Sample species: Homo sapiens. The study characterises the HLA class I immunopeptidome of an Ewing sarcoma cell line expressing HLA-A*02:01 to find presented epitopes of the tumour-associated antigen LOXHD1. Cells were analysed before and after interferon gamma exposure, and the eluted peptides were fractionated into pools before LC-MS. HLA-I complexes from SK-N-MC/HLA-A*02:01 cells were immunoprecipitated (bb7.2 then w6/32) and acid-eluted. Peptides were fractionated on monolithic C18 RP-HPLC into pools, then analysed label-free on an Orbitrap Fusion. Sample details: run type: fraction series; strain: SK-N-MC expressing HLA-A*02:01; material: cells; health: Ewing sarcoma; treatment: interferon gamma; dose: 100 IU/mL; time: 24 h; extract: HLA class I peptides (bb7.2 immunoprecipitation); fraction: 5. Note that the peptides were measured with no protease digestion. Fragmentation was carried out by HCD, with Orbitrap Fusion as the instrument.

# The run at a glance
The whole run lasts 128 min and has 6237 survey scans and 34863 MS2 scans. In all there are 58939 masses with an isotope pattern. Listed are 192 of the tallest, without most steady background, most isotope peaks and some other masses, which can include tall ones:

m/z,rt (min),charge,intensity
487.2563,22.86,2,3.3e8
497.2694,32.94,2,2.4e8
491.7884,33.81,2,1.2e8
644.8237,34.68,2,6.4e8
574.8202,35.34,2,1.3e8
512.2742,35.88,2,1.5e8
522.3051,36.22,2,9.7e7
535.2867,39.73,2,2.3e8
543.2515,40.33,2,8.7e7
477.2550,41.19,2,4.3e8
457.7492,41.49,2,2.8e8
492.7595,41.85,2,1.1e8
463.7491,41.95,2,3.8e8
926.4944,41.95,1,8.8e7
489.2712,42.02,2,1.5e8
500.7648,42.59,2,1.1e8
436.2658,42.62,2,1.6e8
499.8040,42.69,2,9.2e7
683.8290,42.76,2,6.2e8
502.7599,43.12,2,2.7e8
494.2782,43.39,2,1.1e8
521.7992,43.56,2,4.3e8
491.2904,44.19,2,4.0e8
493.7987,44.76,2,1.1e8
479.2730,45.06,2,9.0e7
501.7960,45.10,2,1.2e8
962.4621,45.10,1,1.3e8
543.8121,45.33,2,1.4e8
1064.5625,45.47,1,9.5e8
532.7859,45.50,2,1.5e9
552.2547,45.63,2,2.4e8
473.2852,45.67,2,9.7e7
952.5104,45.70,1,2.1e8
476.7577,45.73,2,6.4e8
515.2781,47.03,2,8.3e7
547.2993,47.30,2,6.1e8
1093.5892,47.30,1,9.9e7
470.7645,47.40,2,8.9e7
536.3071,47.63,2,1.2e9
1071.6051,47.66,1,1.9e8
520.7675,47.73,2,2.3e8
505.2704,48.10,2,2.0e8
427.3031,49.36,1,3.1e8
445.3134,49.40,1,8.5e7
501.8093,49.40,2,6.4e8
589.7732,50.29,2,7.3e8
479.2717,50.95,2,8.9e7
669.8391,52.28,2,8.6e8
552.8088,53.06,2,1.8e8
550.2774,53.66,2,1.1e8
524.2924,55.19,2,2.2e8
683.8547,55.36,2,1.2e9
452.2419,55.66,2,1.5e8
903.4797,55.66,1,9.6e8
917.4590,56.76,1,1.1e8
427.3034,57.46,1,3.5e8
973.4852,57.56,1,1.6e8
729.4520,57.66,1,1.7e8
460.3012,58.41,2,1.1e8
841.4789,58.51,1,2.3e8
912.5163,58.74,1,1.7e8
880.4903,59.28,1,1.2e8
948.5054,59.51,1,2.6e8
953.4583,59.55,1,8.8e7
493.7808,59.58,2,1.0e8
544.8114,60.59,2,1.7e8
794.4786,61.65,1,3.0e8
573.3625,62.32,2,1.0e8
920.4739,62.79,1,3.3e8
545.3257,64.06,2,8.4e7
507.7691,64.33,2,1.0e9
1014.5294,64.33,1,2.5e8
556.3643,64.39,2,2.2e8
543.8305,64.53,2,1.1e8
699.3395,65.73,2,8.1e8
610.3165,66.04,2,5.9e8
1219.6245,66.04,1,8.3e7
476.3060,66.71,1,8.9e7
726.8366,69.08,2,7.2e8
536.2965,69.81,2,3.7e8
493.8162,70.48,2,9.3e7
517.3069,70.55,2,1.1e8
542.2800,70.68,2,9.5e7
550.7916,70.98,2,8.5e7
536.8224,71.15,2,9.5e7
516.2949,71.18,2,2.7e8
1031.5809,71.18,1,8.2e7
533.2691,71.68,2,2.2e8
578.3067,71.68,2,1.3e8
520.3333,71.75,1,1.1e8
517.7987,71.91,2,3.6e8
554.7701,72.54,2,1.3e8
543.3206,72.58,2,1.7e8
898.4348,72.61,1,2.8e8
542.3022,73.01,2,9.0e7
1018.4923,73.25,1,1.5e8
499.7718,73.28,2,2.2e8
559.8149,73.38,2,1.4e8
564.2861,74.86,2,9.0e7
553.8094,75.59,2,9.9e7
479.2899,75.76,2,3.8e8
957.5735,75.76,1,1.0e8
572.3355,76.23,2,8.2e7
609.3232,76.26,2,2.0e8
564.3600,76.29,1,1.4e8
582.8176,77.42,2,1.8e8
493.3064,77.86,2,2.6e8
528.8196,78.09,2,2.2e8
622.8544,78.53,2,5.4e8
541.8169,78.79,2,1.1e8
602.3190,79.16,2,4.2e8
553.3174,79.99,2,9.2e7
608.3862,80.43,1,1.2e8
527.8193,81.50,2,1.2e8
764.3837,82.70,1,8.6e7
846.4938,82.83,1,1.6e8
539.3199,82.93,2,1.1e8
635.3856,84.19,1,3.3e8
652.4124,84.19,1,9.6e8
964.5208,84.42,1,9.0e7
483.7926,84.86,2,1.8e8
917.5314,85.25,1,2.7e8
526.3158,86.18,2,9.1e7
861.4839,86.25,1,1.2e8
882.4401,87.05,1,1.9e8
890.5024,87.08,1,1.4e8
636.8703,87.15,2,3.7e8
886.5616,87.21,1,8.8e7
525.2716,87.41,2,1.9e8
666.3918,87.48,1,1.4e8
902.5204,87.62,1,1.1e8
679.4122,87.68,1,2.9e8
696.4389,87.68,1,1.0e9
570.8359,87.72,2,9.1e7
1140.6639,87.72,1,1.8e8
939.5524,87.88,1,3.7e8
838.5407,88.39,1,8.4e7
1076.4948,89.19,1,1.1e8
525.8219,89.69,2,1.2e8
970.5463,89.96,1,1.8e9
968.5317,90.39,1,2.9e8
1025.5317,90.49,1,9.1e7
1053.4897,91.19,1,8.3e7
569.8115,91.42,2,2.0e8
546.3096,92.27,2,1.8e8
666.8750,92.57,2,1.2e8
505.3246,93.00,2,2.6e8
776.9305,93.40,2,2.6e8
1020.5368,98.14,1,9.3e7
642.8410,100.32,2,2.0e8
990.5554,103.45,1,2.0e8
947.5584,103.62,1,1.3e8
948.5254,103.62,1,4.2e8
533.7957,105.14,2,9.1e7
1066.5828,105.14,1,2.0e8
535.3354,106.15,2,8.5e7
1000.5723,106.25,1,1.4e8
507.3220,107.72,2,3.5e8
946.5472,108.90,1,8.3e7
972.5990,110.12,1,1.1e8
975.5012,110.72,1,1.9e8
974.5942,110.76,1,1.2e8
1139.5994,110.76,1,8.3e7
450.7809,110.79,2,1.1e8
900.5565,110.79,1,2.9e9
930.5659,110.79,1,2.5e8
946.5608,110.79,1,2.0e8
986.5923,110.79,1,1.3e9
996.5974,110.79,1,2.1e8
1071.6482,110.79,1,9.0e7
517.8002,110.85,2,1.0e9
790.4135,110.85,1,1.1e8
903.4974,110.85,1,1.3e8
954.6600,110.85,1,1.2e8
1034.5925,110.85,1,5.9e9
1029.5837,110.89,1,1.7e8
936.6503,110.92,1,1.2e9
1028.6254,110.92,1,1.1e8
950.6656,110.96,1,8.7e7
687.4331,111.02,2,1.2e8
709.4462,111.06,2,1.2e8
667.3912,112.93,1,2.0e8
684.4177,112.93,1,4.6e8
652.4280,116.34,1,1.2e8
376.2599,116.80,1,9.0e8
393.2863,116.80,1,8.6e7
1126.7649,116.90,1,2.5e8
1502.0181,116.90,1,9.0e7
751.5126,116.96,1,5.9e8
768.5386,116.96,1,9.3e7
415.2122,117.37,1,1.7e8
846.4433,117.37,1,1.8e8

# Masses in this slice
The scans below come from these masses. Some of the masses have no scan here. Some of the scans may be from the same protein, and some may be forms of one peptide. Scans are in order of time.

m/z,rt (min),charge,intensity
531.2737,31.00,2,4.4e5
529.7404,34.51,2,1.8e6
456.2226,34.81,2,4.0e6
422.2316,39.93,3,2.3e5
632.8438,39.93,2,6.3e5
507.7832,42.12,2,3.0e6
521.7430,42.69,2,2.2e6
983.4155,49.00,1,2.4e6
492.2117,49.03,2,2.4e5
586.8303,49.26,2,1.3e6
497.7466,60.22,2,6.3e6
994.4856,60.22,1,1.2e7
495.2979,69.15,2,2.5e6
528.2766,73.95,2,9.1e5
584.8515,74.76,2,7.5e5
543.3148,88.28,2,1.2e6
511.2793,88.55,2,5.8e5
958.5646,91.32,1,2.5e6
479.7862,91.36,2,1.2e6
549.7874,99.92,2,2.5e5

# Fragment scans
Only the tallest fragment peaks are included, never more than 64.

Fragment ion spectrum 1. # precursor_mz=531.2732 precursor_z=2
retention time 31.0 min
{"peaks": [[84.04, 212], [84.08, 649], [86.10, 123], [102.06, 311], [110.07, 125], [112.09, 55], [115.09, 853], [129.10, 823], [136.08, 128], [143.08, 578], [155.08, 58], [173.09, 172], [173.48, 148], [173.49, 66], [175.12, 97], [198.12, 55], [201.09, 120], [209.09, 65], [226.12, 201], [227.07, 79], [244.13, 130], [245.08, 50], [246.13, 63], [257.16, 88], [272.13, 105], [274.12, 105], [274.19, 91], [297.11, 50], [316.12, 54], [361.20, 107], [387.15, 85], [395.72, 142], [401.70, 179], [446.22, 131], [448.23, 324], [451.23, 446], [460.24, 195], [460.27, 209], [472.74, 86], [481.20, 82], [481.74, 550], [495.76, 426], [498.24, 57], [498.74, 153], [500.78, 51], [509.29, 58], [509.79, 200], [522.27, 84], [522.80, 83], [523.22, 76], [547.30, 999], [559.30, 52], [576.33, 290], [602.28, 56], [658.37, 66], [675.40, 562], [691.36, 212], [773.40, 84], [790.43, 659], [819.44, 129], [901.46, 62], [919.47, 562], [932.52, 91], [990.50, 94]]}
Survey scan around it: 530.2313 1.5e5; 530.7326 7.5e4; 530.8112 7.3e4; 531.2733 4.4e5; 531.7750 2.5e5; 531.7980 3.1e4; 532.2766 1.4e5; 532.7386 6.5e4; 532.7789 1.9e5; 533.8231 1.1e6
What each peak is:
* 274.19 = y2 +RV
* 460.27 = y3 +W
* 547.30 = y4 +S
* 675.40 = y5 +K
* 790.43 = y6 +D
* 395.72 = y6(2+)
* 919.47 = y7 +E
* 460.24 = y7(2+)
* 990.50 = y8 +A
* 495.76 = y8(2+)
* 143.08 = b2 +AA
* 272.13 = b3 +E
* 387.15 = b4 +D
* 602.28 = b6 +KS
* 472.74 = b8(2+) +WR
* 257.16 = y2-17
* 658.37 = y5-17
* 773.40 = y6-17
* 901.46 = y7-18
* 451.23 = y7-18(2+)
* 115.09 = a2
* 244.13 = a3
* 522.27 = p-18(2+)
* 173.09 = internal AE-28
* 201.09 = internal AE
* 227.07 = internal ED-18
* 245.08 = internal ED
* 246.13 = internal SW-28
* 274.12 = internal SW
* 316.12 = internal AED
* 84.04 = imm. E-18
* 84.08 = imm. K-17
* 102.06 = imm. E
* 112.09 = imm. R-17
Peptide: AAEDKSWRV
Probability: 0.99
Protein: Serine/threonine-protein phosphatase 2A 65 kDa regulatory subunit A alpha isoform (PPP2R1A, P30153) (or a close relative)

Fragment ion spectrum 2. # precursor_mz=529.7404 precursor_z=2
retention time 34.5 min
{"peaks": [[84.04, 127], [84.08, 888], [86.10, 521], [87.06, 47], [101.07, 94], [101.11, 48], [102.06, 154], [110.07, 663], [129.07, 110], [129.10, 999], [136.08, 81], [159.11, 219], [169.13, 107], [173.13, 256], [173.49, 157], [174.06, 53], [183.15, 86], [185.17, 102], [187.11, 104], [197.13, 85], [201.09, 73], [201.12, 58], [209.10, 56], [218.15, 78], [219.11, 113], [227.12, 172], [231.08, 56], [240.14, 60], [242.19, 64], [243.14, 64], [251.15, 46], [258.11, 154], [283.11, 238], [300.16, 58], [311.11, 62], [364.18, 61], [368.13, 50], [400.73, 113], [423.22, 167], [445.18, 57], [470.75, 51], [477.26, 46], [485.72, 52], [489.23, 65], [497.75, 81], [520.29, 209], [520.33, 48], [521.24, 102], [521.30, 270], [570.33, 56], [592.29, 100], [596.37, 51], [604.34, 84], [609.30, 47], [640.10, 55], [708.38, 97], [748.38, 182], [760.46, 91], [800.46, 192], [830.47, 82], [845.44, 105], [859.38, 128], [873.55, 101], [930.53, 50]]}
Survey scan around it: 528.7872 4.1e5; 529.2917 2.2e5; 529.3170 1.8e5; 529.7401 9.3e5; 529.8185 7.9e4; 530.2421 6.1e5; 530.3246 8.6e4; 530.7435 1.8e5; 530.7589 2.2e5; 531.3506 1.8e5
What each peak is:
* 227.12 = y2 +HA
* 364.18 = y3 +H
* 477.26 = y4 +L
* 592.29 = y5 +D
* 748.38 = y7 +GV
* 311.11 = b2 +M(+15.99)Y
* 368.13 = b3 +G
* 209.10 = y2-18
* 283.11 = a2
* 497.75 = p-64(2+)
* 86.10 = imm. L/I
* 110.07 = imm. H
* 136.08 = imm. Y
Peptide: M(+15.99)YGVDLHHA
Probability: 0.99
Protein: Band 4.1-like protein 1 (EPB41L1, Q9H4G0) (or a close relative)

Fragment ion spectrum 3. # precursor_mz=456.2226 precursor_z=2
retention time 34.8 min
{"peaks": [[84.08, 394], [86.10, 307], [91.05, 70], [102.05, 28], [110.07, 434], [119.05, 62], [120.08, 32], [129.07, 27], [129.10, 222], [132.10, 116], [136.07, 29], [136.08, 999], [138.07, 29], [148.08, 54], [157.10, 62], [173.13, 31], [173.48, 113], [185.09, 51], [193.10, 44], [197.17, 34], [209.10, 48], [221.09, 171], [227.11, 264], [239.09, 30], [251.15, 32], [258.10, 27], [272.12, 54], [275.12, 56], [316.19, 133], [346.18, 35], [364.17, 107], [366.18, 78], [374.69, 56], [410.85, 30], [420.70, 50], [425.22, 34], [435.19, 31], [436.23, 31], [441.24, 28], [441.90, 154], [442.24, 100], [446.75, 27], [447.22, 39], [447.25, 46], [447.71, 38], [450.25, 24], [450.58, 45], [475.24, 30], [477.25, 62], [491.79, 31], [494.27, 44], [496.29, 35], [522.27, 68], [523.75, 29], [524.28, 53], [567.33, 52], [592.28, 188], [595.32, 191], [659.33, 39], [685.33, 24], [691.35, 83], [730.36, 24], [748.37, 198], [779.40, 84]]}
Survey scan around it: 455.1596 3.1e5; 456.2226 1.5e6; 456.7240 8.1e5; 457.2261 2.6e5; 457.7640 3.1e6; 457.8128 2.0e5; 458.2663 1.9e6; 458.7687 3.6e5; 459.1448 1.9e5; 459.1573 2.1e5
Compared with scan 2, the neutral mass is about 147.04 Da lighter. Recurring here: that scan's y2, y3, y4, y5 and y7. Shifted by that mass: that scan's b3 to 221.09 (b2 here).
What each peak is:
* 227.11 = y2 +HA
* 364.17 = y3 +H
* 477.25 = y4 +L
* 592.28 = y5 +D
* 691.35 = y6 +V
* 346.18 = y6(2+)
* 748.37 = y7 +G
* 374.69 = y7(2+)
* 221.09 = b2 +YG
* 435.19 = b4 +VD
* 685.33 = b6 +LH
* 209.10 = y2-18
* 730.36 = y7-18
* 193.10 = a2
* 447.22 = p-18(2+)
* 447.71 = p-17(2+)
* 129.10 = internal GV-28
* 157.10 = internal GV
* 251.15 = internal LH
* 272.12 = internal GVD
* 275.12 = internal HH
* 366.18 = internal DLH
* 86.10 = imm. L/I
* 110.07 = imm. H
* 136.08 = imm. Y
Peptide: YGVDLHHA
Probability: 0.99
Protein: Band 4.1-like protein 1 (EPB41L1, Q9H4G0) (or a close relative)

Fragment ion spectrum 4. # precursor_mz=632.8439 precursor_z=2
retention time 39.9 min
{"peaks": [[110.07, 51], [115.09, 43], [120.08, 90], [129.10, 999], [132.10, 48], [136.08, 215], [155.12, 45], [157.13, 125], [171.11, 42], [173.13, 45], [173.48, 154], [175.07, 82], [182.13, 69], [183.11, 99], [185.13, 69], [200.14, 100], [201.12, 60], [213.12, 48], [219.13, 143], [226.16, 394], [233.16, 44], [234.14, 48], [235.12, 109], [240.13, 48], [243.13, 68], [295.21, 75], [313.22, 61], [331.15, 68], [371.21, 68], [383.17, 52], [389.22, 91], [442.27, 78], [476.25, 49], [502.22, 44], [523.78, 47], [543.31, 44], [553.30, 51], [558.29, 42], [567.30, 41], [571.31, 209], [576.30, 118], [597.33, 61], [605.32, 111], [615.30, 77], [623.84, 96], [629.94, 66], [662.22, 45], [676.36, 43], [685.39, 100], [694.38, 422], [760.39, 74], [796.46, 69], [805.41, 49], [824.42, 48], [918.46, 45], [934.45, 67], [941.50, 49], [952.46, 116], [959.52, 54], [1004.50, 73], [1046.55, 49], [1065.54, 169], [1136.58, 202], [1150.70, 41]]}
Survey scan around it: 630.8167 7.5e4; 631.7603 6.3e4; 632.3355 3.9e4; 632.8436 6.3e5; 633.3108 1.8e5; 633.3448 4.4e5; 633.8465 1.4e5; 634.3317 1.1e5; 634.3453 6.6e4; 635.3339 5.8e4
What each peak is:
* 132.10 = y1 +L
* 219.13 = y2 +S
* 597.33 = y5 +KYS
* 694.38 = y6 +P
* 952.46 = y8 +EE
* 1065.54 = y9 +L
* 1136.58 = y10 +A
* 200.14 = b2 +KA
* 313.22 = b3 +L
* 442.27 = b4 +E
* 571.31 = b5 +E
* 796.46 = b7 +PK
* 959.52 = b8 +Y
* 1046.55 = b9 +S
* 523.78 = b9(2+)
* 567.30 = b10(2+) +S
* 201.12 = y2-18
* 676.36 = y6-18
* 805.41 = y7-18
* 934.45 = y8-18
* 182.13 = b2-18
* 183.11 = b2-17
* 295.21 = b3-18
* 553.30 = b5-18
* 941.50 = b8-18
* 558.29 = b10-18(2+)
* 543.31 = a5
* 623.84 = p-18(2+)
* 157.13 = internal AL-28
* 175.07 = internal SS
* 185.13 = internal AL
* 226.16 = internal PK
* 243.13 = internal LE
* 389.22 = internal PKY
* 476.25 = internal PKYS
* 136.08 = imm. Y
Peptide: KALEEPKYSSL
Probability: 0.99
Protein: Eukaryotic translation initiation factor 4 gamma 2 (EIF4G2, P78344)

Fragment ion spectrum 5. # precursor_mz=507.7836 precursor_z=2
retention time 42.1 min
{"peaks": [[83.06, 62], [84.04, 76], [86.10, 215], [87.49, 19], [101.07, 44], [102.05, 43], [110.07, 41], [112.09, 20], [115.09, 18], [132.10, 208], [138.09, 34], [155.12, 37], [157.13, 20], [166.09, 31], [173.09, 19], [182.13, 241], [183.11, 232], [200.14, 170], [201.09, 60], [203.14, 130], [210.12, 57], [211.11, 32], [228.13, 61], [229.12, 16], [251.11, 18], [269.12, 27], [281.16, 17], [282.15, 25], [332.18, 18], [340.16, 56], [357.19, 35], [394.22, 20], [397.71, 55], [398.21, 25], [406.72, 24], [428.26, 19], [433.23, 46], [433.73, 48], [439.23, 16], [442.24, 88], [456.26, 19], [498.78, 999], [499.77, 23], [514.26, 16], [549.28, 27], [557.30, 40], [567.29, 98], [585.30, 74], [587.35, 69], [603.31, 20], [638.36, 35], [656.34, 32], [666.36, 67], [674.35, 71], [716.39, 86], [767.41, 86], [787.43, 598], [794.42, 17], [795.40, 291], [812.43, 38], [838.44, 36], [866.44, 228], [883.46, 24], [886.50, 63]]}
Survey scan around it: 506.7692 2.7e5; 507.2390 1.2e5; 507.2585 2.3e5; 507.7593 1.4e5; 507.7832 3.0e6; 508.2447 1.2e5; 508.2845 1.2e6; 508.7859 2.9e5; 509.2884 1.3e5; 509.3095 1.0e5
What each peak is:
* 132.10 = y1 +L
* 203.14 = y2 +A
* 332.18 = y3 +E
* 587.35 = y5 +RV
* 716.39 = y6 +E
* 787.43 = y7 +A
* 394.22 = y7(2+)
* 886.50 = y8 +V
* 228.13 = b2 +QV
* 812.43 = b7
* 406.72 = b7(2+)
* 883.46 = b8 +A
* 442.24 = b8(2+)
* 210.12 = b2-18
* 211.11 = b2-17
* 281.16 = b3-18
* 282.15 = b3-17
* 567.29 = b5-17
* 666.36 = b6-17
* 794.42 = b7-18
* 795.40 = b7-17
* 397.71 = b7-18(2+)
* 866.44 = b8-17
* 433.23 = b8-18(2+)
* 433.73 = b8-17(2+)
* 101.07 = a1
* 200.14 = a2
* 498.78 = p-18(2+)
* 173.09 = internal AE-28
* 201.09 = internal AE
* 229.12 = internal VE
* 357.19 = internal AER
* 456.26 = internal VAER
* 514.26 = internal ERVE
* 84.04 = imm. E-18
* 86.10 = imm. L/I
* 102.05 = imm. E
* 112.09 = imm. R-17
Peptide: QVAERVEAL
Probability: 0.99
Protein: Guanine nucleotide-binding protein subunit beta-5 (GNB5, O14775)

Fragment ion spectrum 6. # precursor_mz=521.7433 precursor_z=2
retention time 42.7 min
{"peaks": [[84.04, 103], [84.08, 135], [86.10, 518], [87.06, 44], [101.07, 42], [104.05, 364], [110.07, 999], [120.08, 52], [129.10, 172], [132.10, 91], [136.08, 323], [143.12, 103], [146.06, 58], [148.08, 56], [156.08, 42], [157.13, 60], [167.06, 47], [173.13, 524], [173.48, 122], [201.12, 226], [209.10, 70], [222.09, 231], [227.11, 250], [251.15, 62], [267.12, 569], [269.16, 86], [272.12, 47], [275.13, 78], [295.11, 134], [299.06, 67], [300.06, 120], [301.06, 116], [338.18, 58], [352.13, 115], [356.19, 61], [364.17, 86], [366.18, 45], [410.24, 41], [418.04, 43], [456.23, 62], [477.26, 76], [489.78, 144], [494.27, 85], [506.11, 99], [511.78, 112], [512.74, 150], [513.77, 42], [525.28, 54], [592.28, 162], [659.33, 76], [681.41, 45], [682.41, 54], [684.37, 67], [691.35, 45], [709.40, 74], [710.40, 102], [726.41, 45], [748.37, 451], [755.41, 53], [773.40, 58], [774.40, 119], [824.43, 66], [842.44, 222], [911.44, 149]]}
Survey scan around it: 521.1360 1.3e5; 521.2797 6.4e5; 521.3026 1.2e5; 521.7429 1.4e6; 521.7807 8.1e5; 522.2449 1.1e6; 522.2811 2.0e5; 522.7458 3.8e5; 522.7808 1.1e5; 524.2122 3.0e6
Relative to scan 2, the neutral mass is about 15.99 Da lighter. The peaks in common include that scan's y2, y3, y4, y5 and y7. Shifted by that mass: that scan's b2 to 295.11, b3 to 352.13.
What each peak is:
* 227.11 = y2 +HA
* 364.17 = y3 +H
* 477.26 = y4 +L
* 592.28 = y5 +D
* 691.35 = y6 +V
* 748.37 = y7 +G
* 911.44 = y8 +Y
* 295.11 = b2 +MY
* 352.13 = b3 +G
* 209.10 = y2-18
* 267.12 = a2
* 512.74 = p-18(2+)
* 251.15 = internal LH
* 272.12 = internal GVD
* 275.13 = internal HH
* 366.18 = internal DLH
* 86.10 = imm. L/I
* 104.05 = imm. M
* 110.07 = imm. H
* 136.08 = imm. Y
Peptide: MYGVDLHHA
Probability: 0.99
Protein: Band 4.1-like protein 1 (EPB41L1, Q9H4G0) (or a close relative)

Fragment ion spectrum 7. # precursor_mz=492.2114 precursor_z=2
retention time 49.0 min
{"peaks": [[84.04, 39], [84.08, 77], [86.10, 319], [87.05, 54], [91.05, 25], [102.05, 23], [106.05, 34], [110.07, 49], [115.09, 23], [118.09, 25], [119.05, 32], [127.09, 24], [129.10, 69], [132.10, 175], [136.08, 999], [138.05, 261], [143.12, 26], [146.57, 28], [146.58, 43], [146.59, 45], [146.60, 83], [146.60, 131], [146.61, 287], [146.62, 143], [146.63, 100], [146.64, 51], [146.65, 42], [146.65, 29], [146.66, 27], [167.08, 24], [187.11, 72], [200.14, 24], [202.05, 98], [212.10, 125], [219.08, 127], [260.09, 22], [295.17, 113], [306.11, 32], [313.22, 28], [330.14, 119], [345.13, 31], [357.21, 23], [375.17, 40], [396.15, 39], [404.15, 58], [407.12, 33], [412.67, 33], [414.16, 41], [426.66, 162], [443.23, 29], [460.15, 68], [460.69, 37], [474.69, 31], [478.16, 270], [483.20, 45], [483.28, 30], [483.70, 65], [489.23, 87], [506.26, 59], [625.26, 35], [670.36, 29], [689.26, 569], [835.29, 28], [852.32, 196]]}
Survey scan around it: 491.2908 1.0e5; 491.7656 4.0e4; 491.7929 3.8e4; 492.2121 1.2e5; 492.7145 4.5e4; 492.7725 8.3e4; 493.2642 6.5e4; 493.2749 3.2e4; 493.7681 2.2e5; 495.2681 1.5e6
What each peak is:
* 132.10 = y1 +L
* 295.17 = y2 +Y
* 506.26 = y4 +PN
* 219.08 = b2 +AM(+15.99)
* 306.11 = b3 +S
* 478.16 = b5 +GD
* 689.26 = b7 +PN
* 852.32 = b8 +Y
* 489.23 = y4-17
* 414.16 = b5-64
* 460.15 = b5-18
* 625.26 = b7-64
* 835.29 = b8-17
* 483.20 = p-18(2+)
* 483.70 = p-17(2+)
* 212.10 = internal PN
* 260.09 = internal SGD
* 375.17 = internal PNY
* 407.12 = internal M(+15.99)SGD
* 86.10 = imm. L/I
* 87.05 = imm. N
* 136.08 = imm. Y
Peptide: AM(+15.99)SGDPNYL
Probability: 0.99
Protein: Serine/threonine-protein phosphatase 2A 65 kDa regulatory subunit A alpha isoform (PPP2R1A, P30153)

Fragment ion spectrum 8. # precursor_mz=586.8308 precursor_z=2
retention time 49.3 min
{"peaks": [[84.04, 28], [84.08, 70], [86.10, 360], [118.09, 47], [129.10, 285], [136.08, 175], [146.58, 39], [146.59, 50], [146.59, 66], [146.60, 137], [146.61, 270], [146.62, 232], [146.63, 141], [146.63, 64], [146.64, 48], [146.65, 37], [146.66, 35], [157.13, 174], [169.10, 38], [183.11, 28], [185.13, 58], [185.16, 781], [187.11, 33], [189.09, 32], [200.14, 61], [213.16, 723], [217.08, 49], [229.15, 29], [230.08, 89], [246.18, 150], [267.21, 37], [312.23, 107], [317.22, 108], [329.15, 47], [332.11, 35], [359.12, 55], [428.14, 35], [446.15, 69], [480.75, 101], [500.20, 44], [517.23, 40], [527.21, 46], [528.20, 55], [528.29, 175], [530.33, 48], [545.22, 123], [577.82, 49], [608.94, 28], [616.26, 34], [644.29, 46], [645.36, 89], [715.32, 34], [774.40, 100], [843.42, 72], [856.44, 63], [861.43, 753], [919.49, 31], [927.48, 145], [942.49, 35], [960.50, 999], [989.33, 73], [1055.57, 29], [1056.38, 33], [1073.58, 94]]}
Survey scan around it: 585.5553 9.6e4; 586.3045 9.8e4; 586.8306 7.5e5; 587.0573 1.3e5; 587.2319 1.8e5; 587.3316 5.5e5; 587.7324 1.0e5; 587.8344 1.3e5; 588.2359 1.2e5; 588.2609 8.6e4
What each peak is:
* 118.09 = y1 +V
* 246.18 = y2 +K
* 317.22 = y3 +A
* 530.33 = y5 +NV
* 645.36 = y6 +D
* 774.40 = y7 +E
* 861.43 = y8 +S
* 960.50 = y9 +V
* 480.75 = y9(2+)
* 1073.58 = y10 +L
* 213.16 = b2 +VL
* 312.23 = b3 +V
* 856.44 = b8
* 927.48 = b9 +A
* 1055.57 = b10 +K
* 528.29 = b10(2+)
* 229.15 = y2-17
* 843.42 = y8-18
* 942.49 = y9-18
* 185.16 = a2
* 577.82 = p-18(2+)
* 169.10 = internal VS-18
* 187.11 = internal VS
* 189.09 = internal SE-28
* 200.14 = internal AK
* 217.08 = internal SE
* 230.08 = internal DN
* 329.15 = internal DNV
* 332.11 = internal SED
* 359.12 = internal EDN
* 446.15 = internal SEDN
* 84.04 = imm. E-18
* 84.08 = imm. K-17
* 86.10 = imm. L/I
Peptide: VLVSEDNVAKV
Probability: 0.99
Protein: Tyrosine-protein kinase CSK (CSK, P41240)

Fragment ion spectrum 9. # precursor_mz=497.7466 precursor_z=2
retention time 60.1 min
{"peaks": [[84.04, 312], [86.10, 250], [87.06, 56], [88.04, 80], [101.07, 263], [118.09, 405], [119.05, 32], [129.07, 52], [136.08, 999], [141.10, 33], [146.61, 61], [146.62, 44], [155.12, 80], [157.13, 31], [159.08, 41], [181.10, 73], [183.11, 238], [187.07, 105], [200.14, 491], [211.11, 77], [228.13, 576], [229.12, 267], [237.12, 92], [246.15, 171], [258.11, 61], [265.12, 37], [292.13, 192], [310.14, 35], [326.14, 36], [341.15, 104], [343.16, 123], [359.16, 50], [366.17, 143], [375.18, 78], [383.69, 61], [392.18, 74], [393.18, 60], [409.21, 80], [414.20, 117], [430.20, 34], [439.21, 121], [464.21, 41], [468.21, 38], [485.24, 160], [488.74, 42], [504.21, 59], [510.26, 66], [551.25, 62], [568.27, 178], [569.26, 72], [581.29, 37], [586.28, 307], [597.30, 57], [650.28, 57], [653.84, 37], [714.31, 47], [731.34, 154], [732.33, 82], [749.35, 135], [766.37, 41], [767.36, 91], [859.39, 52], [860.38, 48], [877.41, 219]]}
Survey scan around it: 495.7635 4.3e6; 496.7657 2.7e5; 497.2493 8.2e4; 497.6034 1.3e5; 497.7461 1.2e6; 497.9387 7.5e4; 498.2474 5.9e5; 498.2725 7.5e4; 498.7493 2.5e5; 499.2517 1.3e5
What each peak is:
* 118.09 = y1 +V
* 246.15 = y2 +Q
* 409.21 = y3 +Y
* 510.26 = y4 +T
* 581.29 = y5 +A
* 767.36 = y7 +DA
* 228.13 = b2 +NL
* 343.16 = b3 +D
* 414.20 = b4 +A
* 485.24 = b5 +A
* 586.28 = b6 +T
* 749.35 = b7 +Y
* 877.41 = b8 +Q
* 229.12 = y2-17
* 392.18 = y3-17
* 211.11 = b2-17
* 326.14 = b3-17
* 468.21 = b5-17
* 568.27 = b6-18
* 569.26 = b6-17
* 731.34 = b7-18
* 859.39 = b8-18
* 860.38 = b8-17
* 87.06 = a1
* 200.14 = a2
* 488.74 = p-18(2+)
* 159.08 = internal DA-28
* 187.07 = internal DA
* 237.12 = internal TY-28
* 258.11 = internal DAA
* 265.12 = internal TY
* 292.13 = internal YQ
* 359.16 = internal DAAT
* 393.18 = internal TYQ
* 464.21 = internal ATYQ
* 84.04 = imm. Q-17
* 86.10 = imm. L/I
* 88.04 = imm. D
* 101.07 = imm. Q
* 136.08 = imm. Y
Peptide: NLDAATYQV
Probability: 0.99
Protein: UDP-N-acetylglucosamine transporter (SLC35A3, Q9Y2D2)

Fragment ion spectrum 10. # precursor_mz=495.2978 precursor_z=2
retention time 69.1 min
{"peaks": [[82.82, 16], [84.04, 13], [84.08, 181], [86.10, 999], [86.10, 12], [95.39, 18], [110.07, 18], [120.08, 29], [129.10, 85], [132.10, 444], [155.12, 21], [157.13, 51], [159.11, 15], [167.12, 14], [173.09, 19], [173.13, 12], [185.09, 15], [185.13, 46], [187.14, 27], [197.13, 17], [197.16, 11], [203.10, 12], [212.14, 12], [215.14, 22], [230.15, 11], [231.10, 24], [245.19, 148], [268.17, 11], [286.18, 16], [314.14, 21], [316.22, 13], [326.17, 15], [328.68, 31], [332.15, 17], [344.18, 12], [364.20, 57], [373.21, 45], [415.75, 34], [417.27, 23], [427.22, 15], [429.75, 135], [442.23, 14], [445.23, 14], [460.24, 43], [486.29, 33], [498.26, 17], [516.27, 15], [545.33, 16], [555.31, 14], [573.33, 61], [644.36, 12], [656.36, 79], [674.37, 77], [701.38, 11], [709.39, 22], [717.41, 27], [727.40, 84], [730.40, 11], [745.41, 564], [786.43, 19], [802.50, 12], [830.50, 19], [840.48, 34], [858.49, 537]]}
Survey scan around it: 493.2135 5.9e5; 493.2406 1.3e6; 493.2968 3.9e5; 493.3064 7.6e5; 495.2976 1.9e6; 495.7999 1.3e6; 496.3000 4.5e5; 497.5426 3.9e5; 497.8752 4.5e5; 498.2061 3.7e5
What each peak is:
* 132.10 = y1 +L
* 245.19 = y2 +L
* 316.22 = y3 +A
* 417.27 = y4 +T
* 230.15 = b2 +KT
* 460.24 = b4 +TE
* 573.33 = b5 +L
* 674.37 = b6 +T
* 745.41 = b7 +A
* 373.21 = b7(2+)
* 858.49 = b8 +L
* 429.75 = b8(2+)
* 212.14 = b2-18
* 442.23 = b4-18
* 555.31 = b5-18
* 656.36 = b6-18
* 328.68 = b6-18(2+)
* 727.40 = b7-18
* 364.20 = b7-18(2+)
* 840.48 = b8-18
* 545.33 = a5
* 717.41 = a7
* 830.50 = a8
* 486.29 = p-18(2+)
* 157.13 = internal AL-28
* 173.09 = internal TA
* 185.09 = internal TT-18
* 185.13 = internal AL
* 187.14 = internal LT-28
* 197.13 = internal LT-18
* 203.10 = internal TT
* 215.14 = internal LT
* 231.10 = internal TE
* 268.17 = internal LTA-18
* 286.18 = internal LTA
* 314.14 = internal TTE-18
* 326.17 = internal TEL-18
* 332.15 = internal TTE
* 344.18 = internal TEL
* 445.23 = internal TTEL
* 84.04 = imm. E-18
* 84.08 = imm. K-17
* 86.10 = imm. L/I
Peptide: KTTELTALL
Probability: 0.99
Protein: Oxysterol-binding protein-related protein 1 (OSBPL1A, Q9BXW6)

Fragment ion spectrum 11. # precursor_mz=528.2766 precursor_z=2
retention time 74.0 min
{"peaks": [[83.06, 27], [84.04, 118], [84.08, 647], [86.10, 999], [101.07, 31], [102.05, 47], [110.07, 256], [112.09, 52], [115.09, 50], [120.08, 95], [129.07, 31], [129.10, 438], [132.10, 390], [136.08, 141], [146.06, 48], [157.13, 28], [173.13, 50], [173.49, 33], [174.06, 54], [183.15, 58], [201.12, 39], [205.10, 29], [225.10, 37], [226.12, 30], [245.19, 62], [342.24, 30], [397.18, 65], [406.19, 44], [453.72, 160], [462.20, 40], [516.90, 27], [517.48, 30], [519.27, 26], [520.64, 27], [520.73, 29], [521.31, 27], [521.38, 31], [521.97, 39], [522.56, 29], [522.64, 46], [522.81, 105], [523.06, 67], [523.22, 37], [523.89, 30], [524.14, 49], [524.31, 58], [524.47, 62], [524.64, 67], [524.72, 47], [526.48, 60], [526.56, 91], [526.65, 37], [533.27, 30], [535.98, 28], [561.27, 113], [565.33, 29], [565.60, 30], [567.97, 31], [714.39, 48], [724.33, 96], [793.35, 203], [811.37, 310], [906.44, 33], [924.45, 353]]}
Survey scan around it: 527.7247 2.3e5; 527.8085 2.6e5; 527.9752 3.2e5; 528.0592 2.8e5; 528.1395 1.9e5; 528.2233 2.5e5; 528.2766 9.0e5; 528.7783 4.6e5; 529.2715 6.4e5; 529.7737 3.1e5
What each peak is:
* 132.10 = y1 +L
* 245.19 = y2 +I
* 462.20 = b4
* 561.27 = b5 +V
* 724.33 = b6 +Y
* 811.37 = b7 +S
* 406.19 = b7(2+)
* 924.45 = b8 +I
* 793.35 = b7-18
* 397.18 = b7-18(2+)
* 906.44 = b8-18
* 453.72 = b8-18(2+)
* 533.27 = a5
* 519.27 = p-18(2+)
* 173.13 = internal SI-28
* 201.12 = internal SI
* 84.08 = imm. K-17
* 86.10 = imm. L/I
* 136.08 = imm. Y
Peptide: KMSDVYSIL
Probability: 0.99
Protein: Exostosin-2 (EXT2, Q93063)

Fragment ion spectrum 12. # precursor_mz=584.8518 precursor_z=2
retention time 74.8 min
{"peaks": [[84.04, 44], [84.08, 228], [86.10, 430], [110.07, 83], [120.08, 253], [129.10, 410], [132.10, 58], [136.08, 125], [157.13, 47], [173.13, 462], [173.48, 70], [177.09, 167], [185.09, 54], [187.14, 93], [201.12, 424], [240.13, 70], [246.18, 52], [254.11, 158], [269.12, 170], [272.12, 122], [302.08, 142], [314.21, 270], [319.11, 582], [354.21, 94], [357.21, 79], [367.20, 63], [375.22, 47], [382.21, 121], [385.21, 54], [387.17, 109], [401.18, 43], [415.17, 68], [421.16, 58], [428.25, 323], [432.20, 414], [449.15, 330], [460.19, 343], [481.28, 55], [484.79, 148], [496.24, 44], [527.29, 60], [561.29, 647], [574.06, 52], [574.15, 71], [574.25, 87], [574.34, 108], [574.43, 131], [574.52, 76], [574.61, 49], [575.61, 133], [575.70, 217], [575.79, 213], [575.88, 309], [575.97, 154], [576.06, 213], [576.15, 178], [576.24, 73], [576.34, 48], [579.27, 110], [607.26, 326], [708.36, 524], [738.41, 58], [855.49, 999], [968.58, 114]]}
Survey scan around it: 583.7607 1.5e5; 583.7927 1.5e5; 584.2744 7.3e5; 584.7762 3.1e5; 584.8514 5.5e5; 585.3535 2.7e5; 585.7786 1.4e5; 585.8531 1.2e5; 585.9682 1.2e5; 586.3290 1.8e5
What each peak is:
* 246.18 = y2 +KV
* 375.22 = y3 +E
* 855.49 = y8
* 428.25 = y8(2+)
* 968.58 = y9 +L
* 484.79 = y9(2+)
* 201.12 = b2 +SL
* 314.21 = b3 +L
* 357.21 = y3-18
* 173.13 = a2
* 576.34 = p-17(2+)
* 269.12 = internal PGN
* 382.21 = internal LPGN
* 481.28 = internal PGNLV
* 84.04 = imm. E-18
* 84.08 = imm. K-17
* 86.10 = imm. L/I
Peptide: SLLPGNLVEKV
Probability: 0.90
Protein: DnaJ homolog subfamily C member 16 (DNAJC16, Q9Y2G8)

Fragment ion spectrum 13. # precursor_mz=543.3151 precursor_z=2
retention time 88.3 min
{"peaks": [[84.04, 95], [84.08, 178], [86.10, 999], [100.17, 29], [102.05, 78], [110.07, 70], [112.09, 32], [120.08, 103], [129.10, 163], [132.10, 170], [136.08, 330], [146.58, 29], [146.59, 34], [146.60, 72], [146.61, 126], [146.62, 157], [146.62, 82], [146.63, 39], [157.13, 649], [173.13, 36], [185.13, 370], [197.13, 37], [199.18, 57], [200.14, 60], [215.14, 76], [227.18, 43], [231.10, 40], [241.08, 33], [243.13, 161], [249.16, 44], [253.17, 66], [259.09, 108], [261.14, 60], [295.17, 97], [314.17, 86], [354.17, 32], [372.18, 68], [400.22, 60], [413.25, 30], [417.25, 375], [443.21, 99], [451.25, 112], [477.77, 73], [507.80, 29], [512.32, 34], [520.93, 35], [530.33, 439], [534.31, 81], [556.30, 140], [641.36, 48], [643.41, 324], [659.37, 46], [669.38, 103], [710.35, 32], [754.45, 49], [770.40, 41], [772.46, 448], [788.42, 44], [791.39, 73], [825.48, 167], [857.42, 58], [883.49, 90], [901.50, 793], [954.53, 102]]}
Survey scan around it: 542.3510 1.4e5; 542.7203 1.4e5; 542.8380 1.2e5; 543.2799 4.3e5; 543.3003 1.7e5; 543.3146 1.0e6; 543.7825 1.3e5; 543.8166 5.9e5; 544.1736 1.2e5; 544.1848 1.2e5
What each peak is:
* 132.10 = y1 +L
* 261.14 = y2 +E
* 417.25 = y3 +R
* 530.33 = y4 +I
* 643.41 = y5 +L
* 772.46 = y6 +E
* 901.50 = y7 +E
* 451.25 = y7(2+)
* 507.80 = y8(2+) +L
* 185.13 = b2 +AL
* 314.17 = b3 +E
* 443.21 = b4 +E
* 556.30 = b5 +L
* 669.38 = b6 +I
* 825.48 = b7 +R
* 413.25 = b7(2+)
* 954.53 = b8 +E
* 477.77 = b8(2+)
* 243.13 = y2-18
* 400.22 = y3-17
* 512.32 = y4-18
* 754.45 = y6-18
* 883.49 = y7-18
* 157.13 = a2
* 534.31 = p-18(2+)
* 199.18 = internal LI-28
* 227.18 = internal LI
* 231.10 = internal EE-28
* 241.08 = internal EE-18
* 259.09 = internal EE
* 354.17 = internal LEE-18
* 372.18 = internal LEE
* 84.04 = imm. E-18
* 86.10 = imm. L/I
* 102.05 = imm. E
* 112.09 = imm. R-17
Peptide: ALEELIREL
Probability: 0.99
Protein: Dehydrogenase/reductase SDR family member 7B (DHRS7B, Q6IAN0)

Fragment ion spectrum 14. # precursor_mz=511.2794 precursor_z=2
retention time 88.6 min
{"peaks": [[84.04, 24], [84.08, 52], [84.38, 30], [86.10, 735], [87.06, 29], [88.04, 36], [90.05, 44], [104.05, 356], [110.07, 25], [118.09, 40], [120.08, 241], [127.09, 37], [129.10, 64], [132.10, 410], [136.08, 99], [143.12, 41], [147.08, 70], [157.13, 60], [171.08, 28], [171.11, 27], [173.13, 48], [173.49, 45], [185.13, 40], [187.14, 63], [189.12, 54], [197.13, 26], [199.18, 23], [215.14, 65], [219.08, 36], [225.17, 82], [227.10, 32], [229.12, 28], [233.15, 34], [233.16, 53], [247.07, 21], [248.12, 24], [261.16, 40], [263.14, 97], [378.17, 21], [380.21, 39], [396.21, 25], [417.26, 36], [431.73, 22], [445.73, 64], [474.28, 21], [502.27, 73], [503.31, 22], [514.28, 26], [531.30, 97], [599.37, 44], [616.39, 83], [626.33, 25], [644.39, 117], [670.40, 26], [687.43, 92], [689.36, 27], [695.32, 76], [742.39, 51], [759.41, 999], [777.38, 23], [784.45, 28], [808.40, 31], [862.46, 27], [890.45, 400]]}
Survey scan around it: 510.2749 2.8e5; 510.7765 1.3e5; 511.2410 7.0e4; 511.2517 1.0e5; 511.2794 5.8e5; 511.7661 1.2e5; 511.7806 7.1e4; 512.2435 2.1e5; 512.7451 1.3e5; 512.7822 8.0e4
What each peak is:
* 132.10 = y1 +L
* 263.14 = y2 +M
* 378.17 = y3 +D
* 417.26 = b3 +RIF
* 474.28 = b4 +G
* 531.30 = b5 +G
* 644.39 = b6 +L
* 759.41 = b7 +D
* 380.21 = b7(2+)
* 890.45 = b8 +M
* 445.73 = b8(2+)
* 514.28 = b5-17
* 742.39 = b7-17
* 503.31 = a5
* 616.39 = a6
* 862.46 = a8
* 502.27 = p-18(2+)
* 143.12 = internal GL-28
* 171.11 = internal GL
* 219.08 = internal DM-28
* 229.12 = internal LD
* 233.16 = internal IF-28
* 247.07 = internal DM
* 261.16 = internal IF
* 86.10 = imm. L/I
* 88.04 = imm. D
* 104.05 = imm. M
* 120.08 = imm. F
Peptide: RIFGGLDML
Probability: 0.99
Protein: Acidic leucine-rich nuclear phosphoprotein 32 family member B (ANP32B, Q92688)

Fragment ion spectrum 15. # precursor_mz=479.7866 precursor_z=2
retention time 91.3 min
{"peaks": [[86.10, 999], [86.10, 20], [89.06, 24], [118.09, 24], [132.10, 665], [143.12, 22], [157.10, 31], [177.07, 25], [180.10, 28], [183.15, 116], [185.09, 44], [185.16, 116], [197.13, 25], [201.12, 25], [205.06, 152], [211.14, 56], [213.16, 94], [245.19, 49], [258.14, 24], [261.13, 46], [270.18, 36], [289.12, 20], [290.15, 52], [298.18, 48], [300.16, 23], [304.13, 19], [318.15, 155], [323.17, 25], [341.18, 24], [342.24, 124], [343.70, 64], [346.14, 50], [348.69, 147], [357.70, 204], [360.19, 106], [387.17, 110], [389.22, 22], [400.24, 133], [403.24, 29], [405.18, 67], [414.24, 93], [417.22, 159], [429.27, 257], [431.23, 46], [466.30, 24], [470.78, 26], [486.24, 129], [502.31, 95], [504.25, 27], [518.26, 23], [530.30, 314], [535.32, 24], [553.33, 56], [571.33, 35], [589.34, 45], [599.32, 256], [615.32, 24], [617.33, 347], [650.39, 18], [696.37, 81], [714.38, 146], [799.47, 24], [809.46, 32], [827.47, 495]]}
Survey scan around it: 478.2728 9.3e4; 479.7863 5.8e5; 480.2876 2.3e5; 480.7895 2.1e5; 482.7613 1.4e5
What each peak is:
* 132.10 = y1 +L
* 245.19 = y2 +I
* 342.24 = y3 +P
* 429.27 = y4 +S
* 213.16 = b2 +VI
* 360.19 = b3 +M(+15.99)
* 417.22 = b4 +G
* 530.30 = b5 +L
* 617.33 = b6 +S
* 714.38 = b7 +P
* 827.47 = b8 +I
* 466.30 = b5-64
* 553.33 = b6-64
* 599.32 = b6-18
* 650.39 = b7-64
* 696.37 = b7-18
* 809.46 = b8-18
* 185.16 = a2
* 389.22 = a4
* 502.31 = a5
* 589.34 = a6
* 799.47 = a8
* 470.78 = p-18(2+)
* 157.10 = internal SP-28
* 177.07 = internal M(+15.99)G-28
* 183.15 = internal PI-28
* 185.09 = internal SP
* 201.12 = internal LS
* 205.06 = internal M(+15.99)G
* 211.14 = internal PI
* 258.14 = internal GLS
* 261.13 = internal IM(+15.99)
* 298.18 = internal LSP
* 318.15 = internal IM(+15.99)G
* 405.18 = internal M(+15.99)GLS
* 431.23 = internal IM(+15.99)GL
* 86.10 = imm. L/I
Peptide: VIM(+15.99)GLSPIL
Probability: 0.99
Protein: Serine/threonine-protein phosphatase 2A 65 kDa regulatory subunit A alpha isoform (PPP2R1A, P30153)

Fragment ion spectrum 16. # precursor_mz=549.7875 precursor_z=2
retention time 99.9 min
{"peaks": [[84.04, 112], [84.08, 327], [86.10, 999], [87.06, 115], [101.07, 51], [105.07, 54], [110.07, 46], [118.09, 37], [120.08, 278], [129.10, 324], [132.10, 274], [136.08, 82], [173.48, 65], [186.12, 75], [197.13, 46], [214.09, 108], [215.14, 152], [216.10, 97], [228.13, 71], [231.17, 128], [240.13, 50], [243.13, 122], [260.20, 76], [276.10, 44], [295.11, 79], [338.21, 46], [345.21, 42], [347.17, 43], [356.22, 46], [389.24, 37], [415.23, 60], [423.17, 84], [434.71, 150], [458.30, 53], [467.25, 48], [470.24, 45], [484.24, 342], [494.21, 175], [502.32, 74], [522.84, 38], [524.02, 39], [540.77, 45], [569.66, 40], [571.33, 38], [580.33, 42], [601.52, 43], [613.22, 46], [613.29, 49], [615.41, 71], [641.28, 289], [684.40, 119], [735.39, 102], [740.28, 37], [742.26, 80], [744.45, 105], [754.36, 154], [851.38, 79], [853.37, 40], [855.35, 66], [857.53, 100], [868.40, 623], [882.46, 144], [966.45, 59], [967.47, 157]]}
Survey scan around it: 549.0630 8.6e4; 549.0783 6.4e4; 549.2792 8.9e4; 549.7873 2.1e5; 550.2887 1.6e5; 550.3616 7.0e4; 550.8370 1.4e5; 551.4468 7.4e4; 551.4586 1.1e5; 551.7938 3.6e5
What each peak is:
* 132.10 = y1 +L
* 231.17 = y2 +V
* 345.21 = y3 +N
* 458.30 = y4 +L
* 295.11 = b2 +FM(+15.99)
* 423.17 = b3 +Q
* 494.21 = b4 +A
* 641.28 = b5 +F
* 754.36 = b6 +L
* 868.40 = b7 +N
* 967.47 = b8 +V
* 851.38 = b7-17
* 228.13 = internal LN
* 276.10 = internal M(+15.99)Q
* 347.17 = internal QAF
* 84.04 = imm. Q-17
* 86.10 = imm. L/I
* 87.06 = imm. N
* 101.07 = imm. Q
* 120.08 = imm. F
Peptide: FM(+15.99)QAFLNVL
Probability: 0.99
Protein: Eukaryotic translation initiation factor 4 gamma 2 (EIF4G2, P78344)
Further peaks fit a co-eluting peptide: ELIELLEKI [z=2] - b2 243.13, y2 260.20, b3 356.22, y3 389.24, y4 502.32, y5 615.41, y6 744.45, y7 857.53

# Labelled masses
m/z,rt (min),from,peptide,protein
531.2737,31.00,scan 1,AAEDKSWRV,PPP2R1A (or a close relative)
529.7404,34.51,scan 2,M(+15.99)YGVDLHHA,EPB41L1 (or a close relative)
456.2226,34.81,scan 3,YGVDLHHA,EPB41L1 (or a close relative)
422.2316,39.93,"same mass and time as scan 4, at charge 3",KALEEPKYSSL,EIF4G2
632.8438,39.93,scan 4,KALEEPKYSSL,EIF4G2
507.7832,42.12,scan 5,QVAERVEAL,GNB5
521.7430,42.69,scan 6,MYGVDLHHA,EPB41L1 (or a close relative)
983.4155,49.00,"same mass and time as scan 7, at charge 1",AM(+15.99)SGDPNYL,PPP2R1A
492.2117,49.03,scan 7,AM(+15.99)SGDPNYL,PPP2R1A
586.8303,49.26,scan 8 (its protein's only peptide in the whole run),VLVSEDNVAKV,CSK (rests on one peptide)
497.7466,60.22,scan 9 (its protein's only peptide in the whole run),NLDAATYQV,SLC35A3 (rests on one peptide)
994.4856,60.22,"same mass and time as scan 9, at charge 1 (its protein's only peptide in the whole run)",NLDAATYQV,SLC35A3 (rests on one peptide)
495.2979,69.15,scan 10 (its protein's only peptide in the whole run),KTTELTALL,OSBPL1A (rests on one peptide)
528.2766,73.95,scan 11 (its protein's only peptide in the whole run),KMSDVYSIL,EXT2 (rests on one peptide)
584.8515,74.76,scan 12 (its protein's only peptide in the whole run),SLLPGNLVEKV,DNAJC16 (rests on one peptide)
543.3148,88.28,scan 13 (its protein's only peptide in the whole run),ALEELIREL,DHRS7B (rests on one peptide)
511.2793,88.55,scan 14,RIFGGLDML,ANP32B
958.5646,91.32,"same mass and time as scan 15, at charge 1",VIM(+15.99)GLSPIL,PPP2R1A
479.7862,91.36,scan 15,VIM(+15.99)GLSPIL,PPP2R1A
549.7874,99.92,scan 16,FM(+15.99)QAFLNVL,EIF4G2

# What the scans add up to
- Scans 1, 7 and 15: 3 peptides of Serine/threonine-protein phosphatase 2A 65 kDa regulatory subunit A alpha isoform (PPP2R1A, P30153). These scans cover residues 251-259, 348-356 and 488-496 of its 589 residues. 1 of the peptides could also come from a close relative.
- Scans 2, 3 and 6: 2 peptides of Band 4.1-like protein 1 (EPB41L1, Q9H4G0). These scans cover residues 282-290 of its 881 residues. Each could also come from a close relative.
- Scans 4 and 16: 2 peptides of Eukaryotic translation initiation factor 4 gamma 2 (EIF4G2, P78344). These scans cover residues 121-131 and 618-626 of its 907 residues.